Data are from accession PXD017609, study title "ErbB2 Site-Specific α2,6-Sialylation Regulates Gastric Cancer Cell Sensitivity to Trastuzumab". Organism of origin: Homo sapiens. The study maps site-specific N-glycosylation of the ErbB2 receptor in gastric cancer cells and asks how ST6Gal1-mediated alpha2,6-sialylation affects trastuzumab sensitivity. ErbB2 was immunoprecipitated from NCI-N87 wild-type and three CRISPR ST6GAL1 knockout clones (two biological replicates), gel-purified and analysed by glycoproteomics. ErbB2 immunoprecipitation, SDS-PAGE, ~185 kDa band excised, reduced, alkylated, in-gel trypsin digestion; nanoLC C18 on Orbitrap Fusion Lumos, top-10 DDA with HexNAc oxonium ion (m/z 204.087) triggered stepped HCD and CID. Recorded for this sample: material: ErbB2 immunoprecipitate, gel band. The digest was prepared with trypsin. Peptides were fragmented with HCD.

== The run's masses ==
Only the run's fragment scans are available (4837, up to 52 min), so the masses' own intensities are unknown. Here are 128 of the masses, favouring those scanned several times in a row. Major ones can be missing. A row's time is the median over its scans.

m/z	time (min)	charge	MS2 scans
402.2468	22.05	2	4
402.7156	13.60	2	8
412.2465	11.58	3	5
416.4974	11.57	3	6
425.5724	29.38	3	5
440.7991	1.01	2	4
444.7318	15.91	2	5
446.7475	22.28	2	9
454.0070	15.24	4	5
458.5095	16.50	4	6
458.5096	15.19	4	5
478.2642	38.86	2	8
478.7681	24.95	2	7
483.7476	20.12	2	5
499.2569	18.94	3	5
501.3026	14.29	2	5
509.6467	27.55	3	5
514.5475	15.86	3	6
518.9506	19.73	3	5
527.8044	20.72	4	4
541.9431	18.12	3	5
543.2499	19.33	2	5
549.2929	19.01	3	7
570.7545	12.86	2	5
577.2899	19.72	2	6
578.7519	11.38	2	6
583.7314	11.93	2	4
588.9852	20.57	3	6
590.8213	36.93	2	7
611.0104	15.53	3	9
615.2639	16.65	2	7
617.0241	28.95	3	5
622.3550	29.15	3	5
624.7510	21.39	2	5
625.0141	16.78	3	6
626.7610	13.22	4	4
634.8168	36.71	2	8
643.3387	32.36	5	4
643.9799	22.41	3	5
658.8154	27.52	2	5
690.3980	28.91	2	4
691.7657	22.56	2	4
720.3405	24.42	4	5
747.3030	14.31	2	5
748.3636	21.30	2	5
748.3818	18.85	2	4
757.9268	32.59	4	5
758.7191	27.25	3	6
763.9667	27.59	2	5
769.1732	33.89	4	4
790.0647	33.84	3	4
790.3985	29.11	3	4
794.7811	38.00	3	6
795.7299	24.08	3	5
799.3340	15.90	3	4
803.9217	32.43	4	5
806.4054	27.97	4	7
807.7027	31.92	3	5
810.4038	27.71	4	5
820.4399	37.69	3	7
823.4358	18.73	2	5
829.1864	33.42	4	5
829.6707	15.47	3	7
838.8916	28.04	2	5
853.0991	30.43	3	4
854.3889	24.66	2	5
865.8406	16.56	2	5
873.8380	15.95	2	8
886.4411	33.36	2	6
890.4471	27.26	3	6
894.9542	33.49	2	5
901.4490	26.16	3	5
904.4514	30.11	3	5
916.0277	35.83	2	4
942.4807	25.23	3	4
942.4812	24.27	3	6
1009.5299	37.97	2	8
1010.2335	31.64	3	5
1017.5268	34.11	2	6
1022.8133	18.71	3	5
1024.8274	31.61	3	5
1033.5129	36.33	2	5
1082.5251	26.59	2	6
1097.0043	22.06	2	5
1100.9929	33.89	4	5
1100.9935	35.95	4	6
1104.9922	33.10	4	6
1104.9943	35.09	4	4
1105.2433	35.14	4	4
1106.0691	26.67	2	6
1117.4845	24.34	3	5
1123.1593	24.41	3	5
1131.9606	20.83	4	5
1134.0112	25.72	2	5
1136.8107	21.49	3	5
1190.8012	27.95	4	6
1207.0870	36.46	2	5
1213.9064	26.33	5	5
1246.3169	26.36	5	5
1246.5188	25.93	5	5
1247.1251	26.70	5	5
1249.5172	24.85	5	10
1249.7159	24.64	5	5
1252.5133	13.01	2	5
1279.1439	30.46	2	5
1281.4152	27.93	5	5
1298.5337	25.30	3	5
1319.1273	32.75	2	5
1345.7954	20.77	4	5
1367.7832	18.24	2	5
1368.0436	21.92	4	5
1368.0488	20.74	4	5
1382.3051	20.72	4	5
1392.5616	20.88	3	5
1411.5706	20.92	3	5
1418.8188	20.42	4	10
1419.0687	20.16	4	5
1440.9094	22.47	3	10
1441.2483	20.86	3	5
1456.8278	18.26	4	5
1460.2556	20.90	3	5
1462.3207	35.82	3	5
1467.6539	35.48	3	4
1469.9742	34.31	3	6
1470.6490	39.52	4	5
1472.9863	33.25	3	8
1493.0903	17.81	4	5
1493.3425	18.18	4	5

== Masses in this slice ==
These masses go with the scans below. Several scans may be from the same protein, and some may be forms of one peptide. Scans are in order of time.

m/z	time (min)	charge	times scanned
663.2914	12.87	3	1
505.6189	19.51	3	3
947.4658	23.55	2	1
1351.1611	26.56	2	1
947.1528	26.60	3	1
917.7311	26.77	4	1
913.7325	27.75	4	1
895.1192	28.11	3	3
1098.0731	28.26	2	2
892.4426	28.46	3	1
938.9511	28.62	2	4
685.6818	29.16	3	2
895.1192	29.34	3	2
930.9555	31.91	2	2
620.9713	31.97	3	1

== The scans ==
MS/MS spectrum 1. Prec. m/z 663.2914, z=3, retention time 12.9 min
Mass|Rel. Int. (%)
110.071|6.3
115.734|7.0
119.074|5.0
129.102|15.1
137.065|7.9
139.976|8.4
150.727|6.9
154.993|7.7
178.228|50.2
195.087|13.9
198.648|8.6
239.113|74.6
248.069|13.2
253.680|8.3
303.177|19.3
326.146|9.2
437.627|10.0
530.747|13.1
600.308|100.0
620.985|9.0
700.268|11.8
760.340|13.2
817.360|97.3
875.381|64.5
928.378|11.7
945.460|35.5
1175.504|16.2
Peptide matches:
* THSC[Carbamidomethyl]VDLDDKGC[Carbamidomethyl]PAEQR, confident, 99%
From: Receptor tyrosine-protein kinase erbB-2 (ERBB2, P04626)
Peak labels: y2 +QR 303.18 | y5 +PAE 600.31 | y6 +C[Carbamidomethyl] 760.34 | y7 +G 817.36 | y8 +K 945.46 | y9²⁺ +D 530.75 | y10 +D 1175.50 | y15²⁺ 875.38 | b2 +TH 239.11 | b3 +S 326.15 | b6 +C[Carbamidomethyl]VD 700.27 | b8 +LD 928.38 | int(SC[Carbamidomethyl]) 248.07 | imm H 110.07

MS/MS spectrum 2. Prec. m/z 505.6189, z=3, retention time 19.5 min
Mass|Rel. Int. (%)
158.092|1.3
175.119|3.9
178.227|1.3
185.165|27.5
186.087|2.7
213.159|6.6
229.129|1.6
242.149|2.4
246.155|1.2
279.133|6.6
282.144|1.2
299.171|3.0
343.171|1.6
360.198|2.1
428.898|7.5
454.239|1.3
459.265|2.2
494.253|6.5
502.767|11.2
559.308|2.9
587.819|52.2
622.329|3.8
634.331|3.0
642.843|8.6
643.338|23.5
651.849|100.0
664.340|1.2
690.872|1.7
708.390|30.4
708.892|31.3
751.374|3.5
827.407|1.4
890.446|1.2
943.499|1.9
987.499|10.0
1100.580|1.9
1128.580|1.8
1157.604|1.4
Peptide matches:
* VLQGLPREYVNAR, confident, 99%
From: Receptor tyrosine-protein kinase erbB-2 (ERBB2, P04626)
Peak labels: y1 +R 175.12 | y2 +A 246.16 | y3 +N 360.20 | y4 +V 459.27 | y5 +Y 622.33 | y6 +E 751.37 | y7²⁺ +R 454.24 | y8²⁺ +P 502.77 | y9²⁺ +L 559.31 | y10²⁺ +G 587.82 | y11²⁺ +Q 651.85 | y12²⁺ +L 708.39 | b2 +VL 213.16 | y1-NH3 158.09 | y2-NH3 229.13 | y3-NH3 343.17 | y7-NH3 890.45 | y8-NH3 987.50 | y8-NH3²⁺ 494.25 | y9-NH3 1100.58 | y10-NH3 1157.60 | y11-H2O²⁺ 642.84 | y11-NH3²⁺ 643.34 | a2 185.17 | int(QG) 186.09 | int(LQ) 242.15 | int(LQG) 299.17 | y12²⁺+i 708.89

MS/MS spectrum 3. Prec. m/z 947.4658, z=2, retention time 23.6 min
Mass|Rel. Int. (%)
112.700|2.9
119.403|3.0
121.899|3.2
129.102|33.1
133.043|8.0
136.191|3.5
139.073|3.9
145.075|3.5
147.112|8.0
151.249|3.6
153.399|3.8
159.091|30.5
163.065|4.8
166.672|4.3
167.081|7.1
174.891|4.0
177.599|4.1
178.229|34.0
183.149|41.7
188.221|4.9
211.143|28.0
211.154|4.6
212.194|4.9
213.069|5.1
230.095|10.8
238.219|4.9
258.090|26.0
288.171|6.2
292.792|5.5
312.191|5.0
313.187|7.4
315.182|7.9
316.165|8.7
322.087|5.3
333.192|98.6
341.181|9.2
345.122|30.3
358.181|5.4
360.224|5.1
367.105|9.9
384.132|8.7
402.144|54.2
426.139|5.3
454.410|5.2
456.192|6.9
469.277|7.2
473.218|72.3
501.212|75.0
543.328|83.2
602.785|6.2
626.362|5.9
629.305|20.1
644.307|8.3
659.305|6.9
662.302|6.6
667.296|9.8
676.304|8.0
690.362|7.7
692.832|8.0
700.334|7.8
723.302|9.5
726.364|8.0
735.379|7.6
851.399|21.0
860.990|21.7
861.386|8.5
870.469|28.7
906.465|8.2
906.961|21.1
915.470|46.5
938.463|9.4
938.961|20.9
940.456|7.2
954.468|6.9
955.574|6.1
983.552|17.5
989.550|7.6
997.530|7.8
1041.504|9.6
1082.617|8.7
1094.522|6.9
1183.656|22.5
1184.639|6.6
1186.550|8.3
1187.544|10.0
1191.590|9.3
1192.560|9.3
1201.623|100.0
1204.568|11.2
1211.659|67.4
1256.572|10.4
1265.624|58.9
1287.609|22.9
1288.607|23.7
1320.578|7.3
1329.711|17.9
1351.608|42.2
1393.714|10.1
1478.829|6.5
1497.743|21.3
Peptide matches:
* C[Carbamidomethyl]PSGVKPDLSYM[Oxidation]PIWK, confident, 99%
From: Receptor tyrosine-protein kinase erbB-2 (ERBB2, P04626)
Peak labels: y1 +K 147.11 | y2 +W 333.19 | y4 +PI 543.33 | y5 +M[Oxidation] 690.36 | y7 +SY 940.46 | y10 +PDL 1265.62 | y11 +K 1393.71 | b2 +C[Carbamidomethyl]P 258.09 | b3 +S 345.12 | b4 +G 402.14 | b5 +V 501.21 | b6 +K 629.31 | b7 +P 726.36 | b9 +DL 954.47 | b10 +S 1041.50 | b11 +Y 1204.57 | b11²⁺ 602.79 | b12 +M[Oxidation] 1351.61 | b12²⁺ 676.30 | y1-H2O 129.10 | y2-H2O 315.18 | y2-NH3 316.17 | y5-CH4SO 626.36 | y8-CH4SO 989.55 | y10-CH4SO 1201.62 | y11-CH4SO 1329.71 | b4-H2O 384.13 | b11-H2O 1186.55 | b11-NH3 1187.54 | b12-CH4SO 1287.61 | b12-H2O²⁺ 667.30 | b14-CH4SO 1497.74 | a1 133.04 | a2 230.10 | a5 473.22 | precursor-CH4SO²⁺ 915.47 | precursor-H2O²⁺ 938.46 | precursor-NH3²⁺ 938.96 | int(PI-CO) 183.15 | int(PI) 211.14 | int(KPD) 341.18 | int(M[Oxidation]PI) 358.18 | int(PSGVK) 469.28 | int(PDLSYM[Oxidation]) 723.30 | imm W 159.09 | b12-CH4SO+i 1288.61

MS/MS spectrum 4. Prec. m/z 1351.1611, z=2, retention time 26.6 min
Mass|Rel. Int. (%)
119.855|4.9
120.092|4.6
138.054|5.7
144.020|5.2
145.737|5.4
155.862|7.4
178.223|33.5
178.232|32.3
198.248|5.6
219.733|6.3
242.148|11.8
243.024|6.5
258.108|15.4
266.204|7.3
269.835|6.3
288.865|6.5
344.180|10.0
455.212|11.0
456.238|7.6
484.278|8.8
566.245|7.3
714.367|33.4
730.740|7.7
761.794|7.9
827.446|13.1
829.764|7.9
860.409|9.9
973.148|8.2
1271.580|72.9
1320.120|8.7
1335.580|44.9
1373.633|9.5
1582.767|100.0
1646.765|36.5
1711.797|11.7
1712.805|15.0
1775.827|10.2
Peptide matches:
* LLQETELVEPLTPSGAM[Dioxidation]PNQAQM[Oxidation]R, doubtful, 35%
* anything else, leaning, 65%
From: Receptor tyrosine-protein kinase erbB-2 (ERBB2, P04626), if the peptide is right
Peak labels: y7 860.41 | y12 1335.58 | y15 +PLT 1646.77 | y16 +E 1775.83 | b4 484.28 | b6 +TE 714.37 | b7 +L 827.45 | y12-CH4SO 1271.58 | y15-CH4SO 1582.77 | int(TEL) 344.18

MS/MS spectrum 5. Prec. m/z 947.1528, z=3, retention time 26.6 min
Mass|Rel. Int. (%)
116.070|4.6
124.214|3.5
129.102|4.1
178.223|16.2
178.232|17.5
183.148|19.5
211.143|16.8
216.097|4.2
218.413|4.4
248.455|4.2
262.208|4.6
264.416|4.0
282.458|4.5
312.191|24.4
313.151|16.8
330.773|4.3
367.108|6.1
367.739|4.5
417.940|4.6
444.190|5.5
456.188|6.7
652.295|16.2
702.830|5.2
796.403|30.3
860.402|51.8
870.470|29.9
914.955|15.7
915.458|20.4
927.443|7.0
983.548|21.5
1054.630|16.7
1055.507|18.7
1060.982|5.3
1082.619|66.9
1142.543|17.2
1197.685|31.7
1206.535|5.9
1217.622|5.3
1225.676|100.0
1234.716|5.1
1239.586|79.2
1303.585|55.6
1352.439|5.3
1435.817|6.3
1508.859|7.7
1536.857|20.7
Peptide matches:
* RLLQETELVE[Methyl]PLTPSGAMPNQAQM[Oxidation]R, tentative, 40%
* anything else, tentative, 60%
From: Receptor tyrosine-protein kinase erbB-2 (ERBB2, P04626), if the peptide is right
Peak labels: y7 860.40 | y11 1206.54 | y12 +P 1303.59 | y12²⁺ 652.30 | b7 870.47 | b8 +L 983.55 | b9 +V 1082.62 | b10 +E[Methyl] 1225.68 | b12 +PL 1435.82 | b13 +T 1536.86 | y7-CH4SO 796.40 | y8-CH4SO 927.44 | y10-CH4SO 1055.51 | y12-CH4SO 1239.59 | a9 1054.63 | a10 1197.69 | a13 1508.86 | int(PL-CO) 183.15 | int(PL) 211.14 | int(SGA) 216.10 | int(PLT) 312.19 | int(PSGA) 313.15 | int(PSGAM) 444.19

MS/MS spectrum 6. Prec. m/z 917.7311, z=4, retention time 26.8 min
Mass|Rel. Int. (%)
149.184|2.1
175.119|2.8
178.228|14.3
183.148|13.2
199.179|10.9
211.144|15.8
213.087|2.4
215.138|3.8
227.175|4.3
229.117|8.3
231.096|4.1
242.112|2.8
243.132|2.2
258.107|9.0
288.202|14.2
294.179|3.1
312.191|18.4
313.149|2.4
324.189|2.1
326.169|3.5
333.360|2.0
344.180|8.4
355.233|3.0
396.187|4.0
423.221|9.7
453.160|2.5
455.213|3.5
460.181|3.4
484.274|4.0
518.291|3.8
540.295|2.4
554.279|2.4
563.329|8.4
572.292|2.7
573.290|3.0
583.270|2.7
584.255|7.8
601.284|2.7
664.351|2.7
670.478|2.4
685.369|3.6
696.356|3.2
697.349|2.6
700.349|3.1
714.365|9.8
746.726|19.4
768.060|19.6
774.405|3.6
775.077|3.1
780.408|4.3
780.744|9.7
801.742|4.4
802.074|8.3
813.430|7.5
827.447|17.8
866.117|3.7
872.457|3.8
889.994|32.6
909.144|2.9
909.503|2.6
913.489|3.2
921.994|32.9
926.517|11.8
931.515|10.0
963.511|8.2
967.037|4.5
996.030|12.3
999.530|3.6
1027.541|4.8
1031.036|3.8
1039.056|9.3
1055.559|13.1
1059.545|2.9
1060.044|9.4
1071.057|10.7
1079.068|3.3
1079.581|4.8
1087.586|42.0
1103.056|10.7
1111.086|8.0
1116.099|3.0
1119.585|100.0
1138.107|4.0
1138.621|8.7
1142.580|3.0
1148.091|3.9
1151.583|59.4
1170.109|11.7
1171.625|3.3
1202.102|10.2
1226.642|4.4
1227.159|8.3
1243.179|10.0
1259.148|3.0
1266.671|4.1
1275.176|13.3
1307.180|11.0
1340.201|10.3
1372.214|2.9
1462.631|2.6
Peptide matches:
* LLQETELVEPLTPSGAM[Oxidation]PNQAQM[Oxidation]RILKETELR, confident, 99%
From: Receptor tyrosine-protein kinase erbB-2 (ERBB2, P04626)
Peak labels: y1 +R 175.12 | y2 +L 288.20 | y4 +TE 518.29 | y15²⁺ 921.99 | y17²⁺ +AM[Oxidation] 1031.04 | y18²⁺ +G 1059.55 | y19²⁺ +S 1103.06 | y20²⁺ +P 1151.58 | y20³⁺ 768.06 | y21²⁺ +T 1202.10 | y21³⁺ 801.74 | y23²⁺ +PL 1307.18 | b2 +LL 227.18 | b3 +Q 355.23 | b4 +E 484.27 | b6 +TE 714.37 | b7 +L 827.45 | b8 +V 926.52 | b9 +E 1055.56 | y15-CH4SO²⁺ 889.99 | y18-CH4SO²⁺ 1027.54 | y19-CH4SO²⁺ 1071.06 | y20-CH4SO²⁺ 1119.59 | y20-H2O²⁺ 1142.58 | y21-CH4SO²⁺ 1170.11 | y23-CH4SO²⁺ 1275.18 | b6-H2O 696.36 | a2 199.18 | int(PSG) 242.11 | int(PLT-H2O) 294.18 | int(PLT) 312.19 | int(PSGA) 313.15 | int(VEP) 326.17 | int(TEL) 344.18 | y21³⁺+i 802.07

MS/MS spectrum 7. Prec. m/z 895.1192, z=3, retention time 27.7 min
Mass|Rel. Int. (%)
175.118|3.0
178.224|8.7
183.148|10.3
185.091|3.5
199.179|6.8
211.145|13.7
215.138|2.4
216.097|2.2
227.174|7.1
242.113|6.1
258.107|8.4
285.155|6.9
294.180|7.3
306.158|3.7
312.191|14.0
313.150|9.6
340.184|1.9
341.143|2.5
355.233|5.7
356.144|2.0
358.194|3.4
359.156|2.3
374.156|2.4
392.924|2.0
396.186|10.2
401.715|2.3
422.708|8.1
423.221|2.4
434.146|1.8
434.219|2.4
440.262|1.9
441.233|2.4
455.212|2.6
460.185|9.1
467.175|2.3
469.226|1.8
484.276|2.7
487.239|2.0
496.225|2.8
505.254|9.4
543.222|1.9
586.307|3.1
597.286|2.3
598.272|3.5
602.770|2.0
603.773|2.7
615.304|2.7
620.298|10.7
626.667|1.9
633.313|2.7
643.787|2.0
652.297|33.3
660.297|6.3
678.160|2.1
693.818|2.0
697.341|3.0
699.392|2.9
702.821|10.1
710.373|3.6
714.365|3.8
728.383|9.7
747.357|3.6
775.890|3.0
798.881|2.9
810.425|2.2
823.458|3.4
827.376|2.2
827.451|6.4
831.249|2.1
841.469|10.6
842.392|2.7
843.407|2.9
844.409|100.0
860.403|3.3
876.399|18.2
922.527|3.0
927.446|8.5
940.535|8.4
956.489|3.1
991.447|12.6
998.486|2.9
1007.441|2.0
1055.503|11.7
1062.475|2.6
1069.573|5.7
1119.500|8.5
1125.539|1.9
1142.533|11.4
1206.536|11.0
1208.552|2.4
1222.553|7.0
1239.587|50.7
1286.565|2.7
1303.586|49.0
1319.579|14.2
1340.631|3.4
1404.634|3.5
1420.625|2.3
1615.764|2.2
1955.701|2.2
Compared with scan 6, the neutral mass is about 984.56 Da lighter. Shared peaks include that scan's b2, b3, b4 and y1.
Peptide matches:
* LLQETE[Methyl]LVEPLTPSGAM[Oxidation]PNQAQMR, fairly confident, 85%
* anything else, doubtful, 15%
From: Receptor tyrosine-protein kinase erbB-2 (ERBB2, P04626)
Peak labels: y1 +R 175.12 | y2 +M 306.16 | y3 +Q 434.22 | y4 +A 505.25 | y5 +Q 633.31 | y6 +N 747.36 | y7 +P 844.41 | y7²⁺ 422.71 | y8 +M[Oxidation] 991.45 | y8²⁺ 496.23 | y9 +A 1062.48 | y10 +G 1119.50 | y11 +S 1206.54 | y11²⁺ 603.77 | y12 +P 1303.59 | y12²⁺ 652.30 | y13 +T 1404.63 | y13²⁺ 702.82 | b2 +LL 227.17 | b3 +Q 355.23 | b4 +E 484.28 | b6 +TE[Methyl] 728.38 | b7 +L 841.47 | b8 +V 940.54 | b9 +E 1069.57 | y7-NH3 827.38 | y8-CH4SO 927.45 | y9-CH4SO 998.49 | y10-CH4SO 1055.50 | y11-CH4SO 1142.53 | y12-CH4SO 1239.59 | y12-NH3 1286.57 | y12-CH4SO²⁺ 620.30 | y12-NH3²⁺ 643.79 | y13-CH4SO 1340.63 | y13-H2O²⁺ 693.82 | y15-H2O²⁺ 798.88 | b6-H2O 710.37 | b7-H2O 823.46 | b8-H2O 922.53 | a2 199.18 | int(PL-CO) 183.15 | int(PS) 185.09 | int(PL) 211.15 | int(LT) 215.14 | int(SGA) 216.10 | int(PSG) 242.11 | int(QE) 258.11 | int(PLT-H2O) 294.18 | int(PLT) 312.19 | int(PSGA) 313.15 | int(EPL) 340.18 | int(QET-H2O) 341.14 | int(ETE[Methyl]-H2O) 356.14 | int(TE[Methyl]L) 358.19 | int(QET) 359.16 | int(ETE[Methyl]) 374.16 | int(EPLT) 441.23 | int(PSGAM[Oxidation]) 460.19 | int(ETE[Methyl]L) 487.24

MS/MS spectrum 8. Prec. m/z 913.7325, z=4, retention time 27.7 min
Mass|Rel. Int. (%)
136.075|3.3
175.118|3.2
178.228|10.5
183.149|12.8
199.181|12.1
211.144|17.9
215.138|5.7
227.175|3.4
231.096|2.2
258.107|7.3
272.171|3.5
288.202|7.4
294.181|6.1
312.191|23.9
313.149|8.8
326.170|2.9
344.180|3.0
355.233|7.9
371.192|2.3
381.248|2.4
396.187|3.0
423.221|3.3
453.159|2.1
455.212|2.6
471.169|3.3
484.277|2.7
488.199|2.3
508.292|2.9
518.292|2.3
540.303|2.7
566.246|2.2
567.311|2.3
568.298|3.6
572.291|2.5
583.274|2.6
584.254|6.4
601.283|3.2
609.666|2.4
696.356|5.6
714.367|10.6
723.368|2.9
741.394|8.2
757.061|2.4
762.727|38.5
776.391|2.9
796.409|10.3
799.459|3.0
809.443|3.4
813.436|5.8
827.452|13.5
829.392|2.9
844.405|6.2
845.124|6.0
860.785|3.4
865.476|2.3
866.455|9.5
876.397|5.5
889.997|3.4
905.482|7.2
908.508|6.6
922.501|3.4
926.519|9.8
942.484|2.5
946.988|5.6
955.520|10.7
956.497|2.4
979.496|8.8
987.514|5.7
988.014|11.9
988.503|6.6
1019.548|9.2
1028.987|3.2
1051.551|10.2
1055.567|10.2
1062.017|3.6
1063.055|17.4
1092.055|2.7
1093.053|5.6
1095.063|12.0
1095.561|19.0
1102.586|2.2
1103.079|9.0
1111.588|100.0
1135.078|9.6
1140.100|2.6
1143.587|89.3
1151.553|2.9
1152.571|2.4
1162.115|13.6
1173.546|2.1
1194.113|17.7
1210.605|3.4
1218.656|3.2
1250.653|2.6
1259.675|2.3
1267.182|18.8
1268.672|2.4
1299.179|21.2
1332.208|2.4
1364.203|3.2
Relative to scan 6, the neutral mass is about 15.99 Da lighter. Recurring here: scan 6's b4, b6, b7, b8, b9, y1, y2 and y4. Shifted by that mass, divided by the ion's charge: that scan's y18²⁺ to 1051.55, y19²⁺ to 1095.06, y20²⁺ to 1143.59, y20³⁺ to 762.73, y21²⁺ to 1194.11.
Peptide matches:
* LLQETELVEPLTPSGAM[Oxidation]PNQAQMRILKETELR, leaning, 80%
* LLQETELVEPLTPSGAMPNQAQM[Oxidation]RILKETELR, doubtful, 15%
From: Receptor tyrosine-protein kinase erbB-2 (ERBB2, P04626)
Peak labels for the first candidate: y1 +R 175.12 | y2 +L 288.20 | y4 +TE 518.29 | y14²⁺ 865.48 | y15³⁺ +P 609.67 | y16²⁺ +M[Oxidation] 987.51 | y18²⁺ +GA 1051.55 | y19²⁺ +S 1095.06 | y20²⁺ +P 1143.59 | y20³⁺ 762.73 | y21²⁺ +T 1194.11 | y21³⁺ 796.41 | y22²⁺ +L 1250.65 | y23²⁺ +P 1299.18 | y23³⁺ 866.46 | y25³⁺ +VE 942.48 | b2 +LL 227.18 | b3 +Q 355.23 | b4 +E 484.28 | b6 +TE 714.37 | b7 +L 827.45 | b8 +V 926.52 | b9 +E 1055.57 | y15-NH3²⁺ 905.48 | y16-CH4SO²⁺ 955.52 | y18-CH4SO²⁺ 1019.55 | y19-CH4SO²⁺ 1063.06 | y20-CH4SO²⁺ 1111.59 | y20-NH3²⁺ 1135.08 | y21-CH4SO²⁺ 1162.12 | y22-CH4SO²⁺ 1218.66 | y23-CH4SO²⁺ 1267.18 | b5-H2O 567.31 | b5-NH3 568.30 | b6-H2O 696.36 | b7-H2O 809.44 | b8-H2O 908.51 | a2 199.18 | a7 799.46 | int(PL-CO) 183.15 | int(PL) 211.14 | int(LT) 215.14 | int(ET) 231.10 | int(QE) 258.11 | int(PLT-H2O) 294.18 | int(PLT) 312.19 | int(PSGA) 313.15 | int(VEP) 326.17 | int(TEL) 344.18 | int(LQE) 371.19 | int(QETE) 488.20 | y16²⁺+i 988.01 | y19²⁺+i 1095.56

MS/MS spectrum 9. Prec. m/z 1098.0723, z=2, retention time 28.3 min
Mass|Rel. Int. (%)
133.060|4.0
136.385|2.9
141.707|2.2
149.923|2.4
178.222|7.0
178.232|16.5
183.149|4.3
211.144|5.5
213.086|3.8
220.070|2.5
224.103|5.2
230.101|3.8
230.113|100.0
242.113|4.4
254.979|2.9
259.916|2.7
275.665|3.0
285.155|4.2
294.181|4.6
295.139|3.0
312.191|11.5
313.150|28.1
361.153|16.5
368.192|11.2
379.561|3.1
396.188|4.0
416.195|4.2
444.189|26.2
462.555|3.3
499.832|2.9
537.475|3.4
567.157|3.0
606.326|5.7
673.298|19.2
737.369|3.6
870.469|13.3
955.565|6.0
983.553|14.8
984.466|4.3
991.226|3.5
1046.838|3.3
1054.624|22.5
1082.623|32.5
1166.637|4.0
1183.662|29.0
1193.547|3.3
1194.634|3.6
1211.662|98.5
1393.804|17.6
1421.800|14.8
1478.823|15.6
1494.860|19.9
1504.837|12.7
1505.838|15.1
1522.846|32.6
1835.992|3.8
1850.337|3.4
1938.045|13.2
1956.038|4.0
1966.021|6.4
Peptide matches:
* RLLQETELVEPLTPSGAMPN, fairly confident, 90%
From: Receptor tyrosine-protein kinase erbB-2 (ERBB2, P04626)
Peak labels: y1 +N 133.06 | y2 +P 230.11 | y3 +M 361.15 | y7 673.30 | b7 870.47 | b8 +L 983.55 | b9 +V 1082.62 | b10 +E 1211.66 | b10²⁺ 606.33 | b12 +PL 1421.80 | b13 +T 1522.85 | b18 1966.02 | y2-NH3 213.09 | b10-NH3 1194.63 | b13-H2O 1504.84 | b13-NH3 1505.84 | a9 1054.62 | a10 1183.66 | a12 1393.80 | a13 1494.86 | a18 1938.05 | int(PL-CO) 183.15 | int(PL) 211.14 | int(PSG-H2O) 224.10 | int(PSG) 242.11 | int(PLT-H2O) 294.18 | int(PLT) 312.19 | int(PSGA) 313.15 | int(PSGAM) 444.19

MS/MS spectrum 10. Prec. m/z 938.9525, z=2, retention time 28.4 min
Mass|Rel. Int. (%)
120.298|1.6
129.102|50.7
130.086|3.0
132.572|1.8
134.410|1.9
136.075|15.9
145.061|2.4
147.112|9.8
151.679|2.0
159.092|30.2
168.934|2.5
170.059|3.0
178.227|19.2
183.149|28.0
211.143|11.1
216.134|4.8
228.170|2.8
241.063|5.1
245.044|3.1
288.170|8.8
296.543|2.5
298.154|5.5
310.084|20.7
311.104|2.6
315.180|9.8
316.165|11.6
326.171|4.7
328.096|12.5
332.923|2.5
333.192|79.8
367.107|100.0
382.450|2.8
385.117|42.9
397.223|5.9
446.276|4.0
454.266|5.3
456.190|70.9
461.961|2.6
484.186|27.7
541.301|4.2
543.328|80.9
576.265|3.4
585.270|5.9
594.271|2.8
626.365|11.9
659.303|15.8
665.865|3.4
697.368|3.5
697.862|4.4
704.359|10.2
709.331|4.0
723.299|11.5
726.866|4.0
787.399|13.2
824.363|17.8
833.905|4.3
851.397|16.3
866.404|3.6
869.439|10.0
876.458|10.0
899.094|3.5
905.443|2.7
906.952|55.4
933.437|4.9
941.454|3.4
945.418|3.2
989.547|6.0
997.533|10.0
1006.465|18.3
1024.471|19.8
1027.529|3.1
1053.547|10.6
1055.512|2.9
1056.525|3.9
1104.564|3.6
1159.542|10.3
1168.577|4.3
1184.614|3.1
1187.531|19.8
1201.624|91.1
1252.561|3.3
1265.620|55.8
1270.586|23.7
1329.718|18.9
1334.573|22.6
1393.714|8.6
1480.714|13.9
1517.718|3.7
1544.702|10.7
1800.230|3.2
Compared with scan 3, this peptide measures about 17.03 Da lighter. The peaks in common include scan 3's y1, y2, y4, y10 and y11. Shifted by that mass: that scan's b2 to 241.06, b3 to 328.10, b4 to 385.12, b5 to 484.19, b7 to 709.33.
Peptide matches:
* C[Pyro-carbamidomethyl]PSGVKPDLSYM[Oxidation]PIWK, leaning, 75%
* anything else, doubtful, 25%
From: Receptor tyrosine-protein kinase erbB-2 (ERBB2, P04626), if the peptide is right
Peak labels: y1 +K 147.11 | y2 +W 333.19 | y3 +I 446.28 | y4 +P 543.33 | y8 1053.55 | y9 +D 1168.58 | y10 +P 1265.62 | y11 +K 1393.71 | y11²⁺ 697.37 | b2 +C[Pyro-carbamidomethyl]P 241.06 | b3 +S 328.10 | b4 +G 385.12 | b5 +V 484.19 | b7 +KP 709.33 | b8 +D 824.36 | b10 +LS 1024.47 | b11 +Y 1187.53 | b11²⁺ 594.27 | b12 +M[Oxidation] 1334.57 | b14 +PI 1544.70 | y1-H2O 129.10 | y1-NH3 130.09 | y2-H2O 315.18 | y2-NH3 316.17 | y5-CH4SO 626.37 | y7-CH4SO 876.46 | y8-CH4SO 989.55 | y9-CH4SO 1104.56 | y10-CH4SO 1201.62 | y11-CH4SO 1329.72 | b3-H2O 310.08 | b4-H2O 367.11 | b10-H2O 1006.47 | b11-H2O²⁺ 585.27 | b14-CH4SO 1480.71 | a5 456.19 | a11 1159.54 | precursor-CH4SO²⁺ 906.95 | int(SG) 145.06 | int(PI-CO) 183.15 | int(PI) 211.14 | int(VK) 228.17 | int(YM[Oxidation]) 311.10 | int(PDL) 326.17 | int(PIW) 397.22 | int(KPDL) 454.27 | int(PDLSY) 576.27 | int(PDLSYM[Oxidation]) 723.30 | imm Y 136.08 | imm W 159.09

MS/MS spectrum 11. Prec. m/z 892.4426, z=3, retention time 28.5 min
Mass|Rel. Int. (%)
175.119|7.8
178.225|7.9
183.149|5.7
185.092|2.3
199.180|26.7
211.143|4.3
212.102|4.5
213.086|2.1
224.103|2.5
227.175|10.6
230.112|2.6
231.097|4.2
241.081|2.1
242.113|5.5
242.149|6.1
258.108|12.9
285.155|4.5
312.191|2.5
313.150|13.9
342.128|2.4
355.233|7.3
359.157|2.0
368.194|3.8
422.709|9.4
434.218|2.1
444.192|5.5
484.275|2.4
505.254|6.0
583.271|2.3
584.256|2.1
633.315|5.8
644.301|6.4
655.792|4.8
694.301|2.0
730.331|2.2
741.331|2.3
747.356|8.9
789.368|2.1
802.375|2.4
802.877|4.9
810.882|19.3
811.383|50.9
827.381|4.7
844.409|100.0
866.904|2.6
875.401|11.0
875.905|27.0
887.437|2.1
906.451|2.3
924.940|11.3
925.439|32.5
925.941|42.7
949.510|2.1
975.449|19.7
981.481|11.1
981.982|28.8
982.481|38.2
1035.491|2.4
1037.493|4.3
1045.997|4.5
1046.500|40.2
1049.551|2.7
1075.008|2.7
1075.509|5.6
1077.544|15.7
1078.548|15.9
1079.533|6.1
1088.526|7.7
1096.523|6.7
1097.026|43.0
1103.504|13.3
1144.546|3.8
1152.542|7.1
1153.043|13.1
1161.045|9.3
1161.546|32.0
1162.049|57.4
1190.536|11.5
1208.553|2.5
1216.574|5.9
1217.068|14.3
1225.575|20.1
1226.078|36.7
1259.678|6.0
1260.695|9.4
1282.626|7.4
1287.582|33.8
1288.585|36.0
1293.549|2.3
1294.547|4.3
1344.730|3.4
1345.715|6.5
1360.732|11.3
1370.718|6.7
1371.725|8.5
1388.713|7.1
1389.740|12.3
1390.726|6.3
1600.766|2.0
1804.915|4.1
Compared with scan 7, the neutral mass is about 8.03 Da lighter. The peaks in common include that scan's b4, y1, y3, y4, y5, y6, y7 and y7²⁺.
Peptide matches:
* LLQETELVEPLTPSGAMPNQAQMR with a sodium ion in place of a proton (+21.982 Da); the site is not settled, fairly confident, 90%
From: Receptor tyrosine-protein kinase erbB-2 (ERBB2, P04626)
Peak labels: y1 +R 175.12 | y3 +QM 434.22 | y4 +A 505.25 | y5 +Q 633.32 | y6 +N 747.36 | y7 +P 844.41 | y7²⁺ 422.71 | y8 +M 975.45 | y10 +GA 1103.50 | y11 +S 1190.54 | y12 +P 1287.58 | y12²⁺ 644.30 | y16²⁺ 875.40 | y17²⁺ +V 924.94 | y18²⁺ +L 981.48 | y19²⁺ +E 1046.00 | y20²⁺ +T 1096.52 | y21²⁺ +E 1161.05 | b2 +LL 227.18 | b3 +Q 355.23 | b4 +E 484.28 | b9 1077.54 | b12 +PLT 1388.71 | y6-NH3 730.33 | y7-NH3 827.38 | y19-NH3²⁺ 1037.49 | y21-NH3²⁺ 1152.54 | y22-NH3²⁺ 1216.57 | b12-H2O 1370.72 | a2 199.18 | a9 1049.55 | a12 1360.73 | int(PSG-H2O) 224.10 | int(PSG) 242.11 | int(PLT) 312.19 | int(PSGA) 313.15 | int(QET) 359.16 | int(PSGAM) 444.19 | b9+i 1078.55 | y21-NH3²⁺+i 1153.04 | y22-NH3²⁺+i 1217.07 | y12+i 1288.59 | b12-H2O+i 1371.73

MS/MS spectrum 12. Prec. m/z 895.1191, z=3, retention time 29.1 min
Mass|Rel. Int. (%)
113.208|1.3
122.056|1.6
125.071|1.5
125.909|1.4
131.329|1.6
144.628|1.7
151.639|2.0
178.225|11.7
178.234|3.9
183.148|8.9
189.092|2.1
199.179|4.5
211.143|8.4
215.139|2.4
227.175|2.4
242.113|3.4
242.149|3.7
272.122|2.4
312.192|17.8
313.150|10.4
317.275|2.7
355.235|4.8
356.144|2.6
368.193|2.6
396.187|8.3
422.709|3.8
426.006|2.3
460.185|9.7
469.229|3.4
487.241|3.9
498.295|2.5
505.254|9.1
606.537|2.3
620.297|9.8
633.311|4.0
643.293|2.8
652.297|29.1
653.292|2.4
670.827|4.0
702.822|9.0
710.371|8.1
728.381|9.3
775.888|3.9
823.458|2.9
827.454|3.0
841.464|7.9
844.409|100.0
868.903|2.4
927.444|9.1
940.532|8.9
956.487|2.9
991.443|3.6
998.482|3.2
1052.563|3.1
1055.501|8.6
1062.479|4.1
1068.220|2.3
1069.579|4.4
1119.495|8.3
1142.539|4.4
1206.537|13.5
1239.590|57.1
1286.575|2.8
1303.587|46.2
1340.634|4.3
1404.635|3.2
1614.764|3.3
The same precursor as scan 7. A modification may sit on another residue here, which would move the fragments between the two sites. Recurring here: that scan's y8, y9, y10, y11, y12, y12²⁺, y13 and y13²⁺.
Peptide matches:
* LLQE[Methyl]TELVEPLTPSGAM[Oxidation]PNQAQMR, leaning, 80%
* LLQETE[Methyl]LVEPLTPSGAM[Oxidation]PNQAQMR, doubtful, 10%
From: Receptor tyrosine-protein kinase erbB-2 (ERBB2, P04626)
Peak labels for the first candidate: y4 505.25 | y5 +Q 633.31 | y7 +PN 844.41 | y7²⁺ 422.71 | y8 +M[Oxidation] 991.44 | y9 +A 1062.48 | y10 +G 1119.50 | y11 +S 1206.54 | y12 +P 1303.59 | y12²⁺ 652.30 | y13 +T 1404.64 | y13²⁺ 702.82 | y15 +PL 1614.76 | b2 +LL 227.18 | b3 +Q 355.24 | b4 +E[Methyl] 498.30 | b6 +TE 728.38 | b7 +L 841.46 | b8 +V 940.53 | b9 +E 1069.58 | y4-H2O 487.24 | y8-CH4SO 927.44 | y9-CH4SO 998.48 | y10-CH4SO 1055.50 | y11-CH4SO 1142.54 | y12-CH4SO 1239.59 | y12-CH4SO²⁺ 620.30 | y12-H2O²⁺ 643.29 | y13-CH4SO 1340.63 | b6-H2O 710.37 | b7-H2O 823.46 | a2 199.18 | int(PL-CO) 183.15 | int(PL) 211.14 | int(LT) 215.14 | int(PSG) 242.11 | int(LQ) 242.15 | int(QE[Methyl]) 272.12 | int(PLT) 312.19 | int(PSGA) 313.15 | int(PSGAM[Oxidation]) 460.19

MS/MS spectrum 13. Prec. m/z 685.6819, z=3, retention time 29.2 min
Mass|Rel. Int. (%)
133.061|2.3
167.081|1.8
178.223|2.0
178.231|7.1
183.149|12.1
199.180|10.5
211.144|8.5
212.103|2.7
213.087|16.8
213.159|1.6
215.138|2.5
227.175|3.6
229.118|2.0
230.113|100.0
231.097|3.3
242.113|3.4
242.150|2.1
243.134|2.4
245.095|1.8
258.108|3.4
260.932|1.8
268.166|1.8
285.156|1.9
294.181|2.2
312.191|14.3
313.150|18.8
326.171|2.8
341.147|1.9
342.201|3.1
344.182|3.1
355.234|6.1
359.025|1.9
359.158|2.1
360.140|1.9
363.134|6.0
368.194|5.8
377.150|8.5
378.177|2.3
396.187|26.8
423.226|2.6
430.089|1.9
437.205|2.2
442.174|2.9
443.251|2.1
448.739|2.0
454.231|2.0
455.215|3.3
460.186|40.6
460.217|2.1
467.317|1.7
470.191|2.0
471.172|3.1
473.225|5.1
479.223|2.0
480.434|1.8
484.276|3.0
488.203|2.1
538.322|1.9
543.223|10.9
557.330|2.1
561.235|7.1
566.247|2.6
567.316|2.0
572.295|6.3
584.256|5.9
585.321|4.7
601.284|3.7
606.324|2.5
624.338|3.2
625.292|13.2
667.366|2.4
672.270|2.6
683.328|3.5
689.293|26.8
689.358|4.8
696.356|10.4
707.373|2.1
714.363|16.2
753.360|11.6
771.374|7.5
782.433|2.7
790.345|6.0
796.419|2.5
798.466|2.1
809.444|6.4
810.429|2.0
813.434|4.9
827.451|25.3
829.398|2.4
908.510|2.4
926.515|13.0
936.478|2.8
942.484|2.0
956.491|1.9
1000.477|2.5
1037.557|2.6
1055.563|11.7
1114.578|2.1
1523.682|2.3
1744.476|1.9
Relative to scan 6, this peptide measures about 1612.87 Da lighter. Recurring here: scan 6's b2, b3, b4, b6, b7, b8 and b9.
Peptide matches:
* LLQETELVEPLTPSGAM[Oxidation]PN, confident, 99%
From: Receptor tyrosine-protein kinase erbB-2 (ERBB2, P04626)
Peak labels: y1 +N 133.06 | y2 +P 230.11 | y3 +M[Oxidation] 377.15 | y7 689.29 | y8 +T 790.35 | y10 +PL 1000.48 | b2 +LL 227.18 | b3 +Q 355.23 | b4 +E 484.28 | b5 +T 585.32 | b6 +E 714.36 | b7 +L 827.45 | b8 +V 926.52 | b9 +E 1055.56 | y2-H2O 212.10 | y2-NH3 213.09 | y3-CH4SO 313.15 | y7-CH4SO 625.29 | y7-NH3 672.27 | y10-CH4SO 936.48 | b5-H2O 567.32 | b6-H2O 696.36 | b7-H2O 809.44 | b7-NH3 810.43 | b8-H2O 908.51 | b9-H2O 1037.56 | a2 199.18 | a5 557.33 | int(PL-CO) 183.15 | int(PL) 211.14 | int(LV) 213.16 | int(LT) 215.14 | int(VE) 229.12 | int(ET) 231.10 | int(PSG) 242.11 | int(LQ) 242.15 | int(EL) 243.13 | int(M[Oxidation]P) 245.10 | int(QE) 258.11 | int(PLT-H2O) 294.18 | int(PLT) 312.19 | int(VEP) 326.17 | int(QET-H2O) 341.15 | int(ELV) 342.20 | int(TEL) 344.18 | int(QET) 359.16 | int(ETE) 360.14 | int(SGAM[Oxidation]) 363.13 | int(TELV) 443.25 | int(PSGAM[Oxidation]) 460.19 | int(ETEL) 473.23

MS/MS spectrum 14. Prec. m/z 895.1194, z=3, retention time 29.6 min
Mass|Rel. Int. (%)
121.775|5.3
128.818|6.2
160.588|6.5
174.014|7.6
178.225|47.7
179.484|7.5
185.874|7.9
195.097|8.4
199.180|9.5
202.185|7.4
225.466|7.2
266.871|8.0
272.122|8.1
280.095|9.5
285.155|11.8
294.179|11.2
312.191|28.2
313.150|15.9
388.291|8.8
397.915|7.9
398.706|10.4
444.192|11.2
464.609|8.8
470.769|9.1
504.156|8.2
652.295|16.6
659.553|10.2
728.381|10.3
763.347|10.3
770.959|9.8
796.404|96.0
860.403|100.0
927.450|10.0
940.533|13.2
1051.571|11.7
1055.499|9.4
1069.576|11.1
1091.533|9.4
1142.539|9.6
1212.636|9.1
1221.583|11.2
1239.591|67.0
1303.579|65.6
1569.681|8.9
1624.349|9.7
Peptide matches:
* LLQE[Methyl]TELVEPLTPSGAMPNQAQM[Oxidation]R, doubtful, 20%
* LLQETE[Methyl]LVEPLTPSGAMPNQAQM[Oxidation]R, doubtful, 20%
* anything else, tentative, 60%
From: Receptor tyrosine-protein kinase erbB-2 (ERBB2, P04626), if the peptide is right
Peak labels for the first candidate: y6 763.35 | y7 +P 860.40 | y12 1303.58 | y12²⁺ 652.30 | b6 728.38 | b8 +LV 940.53 | b9 +E 1069.58 | y7-CH4SO 796.40 | y8-CH4SO 927.45 | y10-CH4SO 1055.50 | y11-CH4SO 1142.54 | y12-CH4SO 1239.59 | b9-H2O 1051.57 | a2 199.18 | int(PLT-H2O) 294.18 | int(PLT) 312.19 | int(PSGA) 313.15 | int(PSGAM) 444.19

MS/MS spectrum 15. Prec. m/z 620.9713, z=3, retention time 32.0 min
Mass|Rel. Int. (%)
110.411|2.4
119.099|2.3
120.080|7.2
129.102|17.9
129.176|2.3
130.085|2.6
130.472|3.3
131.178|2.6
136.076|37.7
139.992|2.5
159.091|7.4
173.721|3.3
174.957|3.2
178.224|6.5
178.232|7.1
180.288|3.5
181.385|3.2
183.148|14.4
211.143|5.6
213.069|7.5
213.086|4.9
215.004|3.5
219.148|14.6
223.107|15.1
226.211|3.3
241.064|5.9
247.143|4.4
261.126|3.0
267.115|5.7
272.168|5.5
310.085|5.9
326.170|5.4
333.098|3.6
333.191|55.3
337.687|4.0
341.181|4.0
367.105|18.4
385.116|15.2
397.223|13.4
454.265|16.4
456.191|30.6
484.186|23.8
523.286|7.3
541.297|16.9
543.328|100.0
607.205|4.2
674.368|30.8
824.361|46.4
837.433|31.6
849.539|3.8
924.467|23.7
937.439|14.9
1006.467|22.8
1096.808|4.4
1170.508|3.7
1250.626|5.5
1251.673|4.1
Peptide matches:
* C[Pyro-carbamidomethyl]PSGVKPDLSYMPIWK, leaning, 75%
* anything else, doubtful, 25%
From: Receptor tyrosine-protein kinase erbB-2 (ERBB2, P04626), if the peptide is right
Peak labels: y2 +WK 333.19 | y4 +PI 543.33 | y4²⁺ 272.17 | y5 +M 674.37 | y5²⁺ 337.69 | y6 +Y 837.43 | y7 +S 924.47 | b2 +C[Pyro-carbamidomethyl]P 241.06 | b4 +SG 385.12 | b5 +V 484.19 | b8 +KPD 824.36 | b9 +L 937.44 | y1-H2O 129.10 | y1-NH3 130.09 | b3-H2O 310.09 | b4-H2O 367.11 | b10-H2O 1006.47 | b11-NH3 1170.51 | a2 213.07 | a5 456.19 | int(PI-CO) 183.15 | int(PI) 211.14 | int(PD) 213.09 | int(PDL) 326.17 | int(KPD) 341.18 | int(PIW) 397.22 | int(KPDL) 454.27 | imm Y 136.08 | imm W 159.09

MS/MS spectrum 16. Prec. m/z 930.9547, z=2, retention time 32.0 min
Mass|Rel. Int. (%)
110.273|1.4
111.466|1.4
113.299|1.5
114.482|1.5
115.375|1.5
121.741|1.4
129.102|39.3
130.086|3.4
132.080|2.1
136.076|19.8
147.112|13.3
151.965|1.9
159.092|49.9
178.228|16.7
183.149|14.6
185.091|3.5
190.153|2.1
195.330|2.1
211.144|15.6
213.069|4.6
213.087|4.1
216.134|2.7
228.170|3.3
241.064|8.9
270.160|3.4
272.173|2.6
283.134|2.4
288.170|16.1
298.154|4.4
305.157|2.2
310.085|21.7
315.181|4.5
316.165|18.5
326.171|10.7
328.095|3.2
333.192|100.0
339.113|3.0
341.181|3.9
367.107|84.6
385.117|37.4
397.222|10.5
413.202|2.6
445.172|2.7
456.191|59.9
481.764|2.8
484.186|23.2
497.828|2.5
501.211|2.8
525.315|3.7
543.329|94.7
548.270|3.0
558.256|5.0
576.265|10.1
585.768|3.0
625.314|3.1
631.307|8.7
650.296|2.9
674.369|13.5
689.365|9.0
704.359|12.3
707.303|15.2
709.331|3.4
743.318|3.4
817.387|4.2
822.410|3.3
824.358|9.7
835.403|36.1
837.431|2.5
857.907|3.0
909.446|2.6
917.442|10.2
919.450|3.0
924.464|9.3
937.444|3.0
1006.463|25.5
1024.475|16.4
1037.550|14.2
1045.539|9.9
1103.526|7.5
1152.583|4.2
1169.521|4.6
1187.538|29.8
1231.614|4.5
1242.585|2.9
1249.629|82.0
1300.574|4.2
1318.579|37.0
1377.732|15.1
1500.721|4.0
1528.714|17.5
Relative to scan 3, the neutral mass is about 33.02 Da lighter. Shared peaks include that scan's y1, y2 and y4. Moved by the same mass: scan 3's b12 to 1318.58.
Peptide matches:
* C[Pyro-carbamidomethyl]PSGVKPDLSYMPIWK, leaning, 75%
* anything else, doubtful, 25%
From: Receptor tyrosine-protein kinase erbB-2 (ERBB2, P04626), if the peptide is right
Peak labels: y1 +K 147.11 | y2 +W 333.19 | y4 +PI 543.33 | y5 +M 674.37 | y6 +Y 837.43 | y7 +S 924.46 | y8 +L 1037.55 | y9 +D 1152.58 | y10 +P 1249.63 | y10²⁺ 625.31 | y11 +K 1377.73 | y11²⁺ 689.37 | b2 +C[Pyro-carbamidomethyl]P 241.06 | b3 +S 328.10 | b4 +G 385.12 | b5 +V 484.19 | b7 +KP 709.33 | b8 +D 824.36 | b9 +L 937.44 | b10 +S 1024.48 | b11 +Y 1187.54 | b12 +M 1318.58 | b14 +PI 1528.71 | b15²⁺ +W 857.91 | y1-H2O 129.10 | y1-NH3 130.09 | y2-H2O 315.18 | y2-NH3 316.17 | y4-H2O 525.32 | y10-H2O 1231.61 | b3-H2O 310.09 | b4-H2O 367.11 | b10-H2O 1006.46 | b11-H2O 1169.52 | b12-H2O 1300.57 | a2 213.07 | a5 456.19 | a9 909.45 | a14 1500.72 | int(PI-CO) 183.15 | int(PS) 185.09 | int(PI) 211.14 | int(PD) 213.09 | int(VK) 228.17 | int(PDL) 326.17 | int(KPD) 341.18 | int(PIW) 397.22 | int(PDLS) 413.20 | int(PDLSY) 576.27 | int(PDLSYM) 707.30 | imm Y 136.08 | imm W 159.09

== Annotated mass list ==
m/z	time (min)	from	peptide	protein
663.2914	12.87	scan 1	THSC[Carbamidomethyl]VDLDDKGC[Carbamidomethyl]PAEQR	ERBB2
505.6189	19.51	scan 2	VLQGLPREYVNAR	ERBB2
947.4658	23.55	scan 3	C[Carbamidomethyl]PSGVKPDLSYM[Oxidation]PIWK	ERBB2
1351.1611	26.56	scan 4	LLQETELVEPLTPSGAM[Dioxidation]PNQAQM[Oxidation]R (only a guess)	ERBB2, if the peptide is right
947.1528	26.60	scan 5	RLLQETELVE[Methyl]PLTPSGAMPNQAQM[Oxidation]R (only a guess)	ERBB2, if the peptide is right
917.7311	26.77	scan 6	LLQETELVEPLTPSGAM[Oxidation]PNQAQM[Oxidation]RILKETELR	ERBB2
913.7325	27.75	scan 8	LLQETELVEPLTPSGAM[Oxidation]PNQAQMRILKETELR (site uncertain)	ERBB2
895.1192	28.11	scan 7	LLQETE[Methyl]LVEPLTPSGAM[Oxidation]PNQAQMR	ERBB2
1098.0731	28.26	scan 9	RLLQETELVEPLTPSGAMPN	ERBB2
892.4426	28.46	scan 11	LLQETELVEPLTPSGAMPNQAQMR + a sodium ion in place of a proton (+21.982 Da) (site open)	ERBB2
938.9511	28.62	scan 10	C[Pyro-carbamidomethyl]PSGVKPDLSYM[Oxidation]PIWK (uncertain)	ERBB2, if the peptide is right
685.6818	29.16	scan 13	LLQETELVEPLTPSGAM[Oxidation]PN	ERBB2
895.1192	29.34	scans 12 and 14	LLQE[Methyl]TELVEPLTPSGAM[Oxidation]PNQAQMR (site uncertain)	ERBB2
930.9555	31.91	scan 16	C[Pyro-carbamidomethyl]PSGVKPDLSYMPIWK (uncertain)	ERBB2, if the peptide is right
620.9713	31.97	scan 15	C[Pyro-carbamidomethyl]PSGVKPDLSYMPIWK (uncertain)	ERBB2, if the peptide is right

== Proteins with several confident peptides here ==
- Scans 1, 2, 3, 6, 7, 8, 9, 11, 12 and 13: 7 peptides of Receptor tyrosine-protein kinase erbB-2 (ERBB2, P04626). These scans cover residues 546-558, 600-615, 631-647 and 689-721 of its 1255 residues. Scans 4, 5, 10, 14, 15 and 16 may belong here too.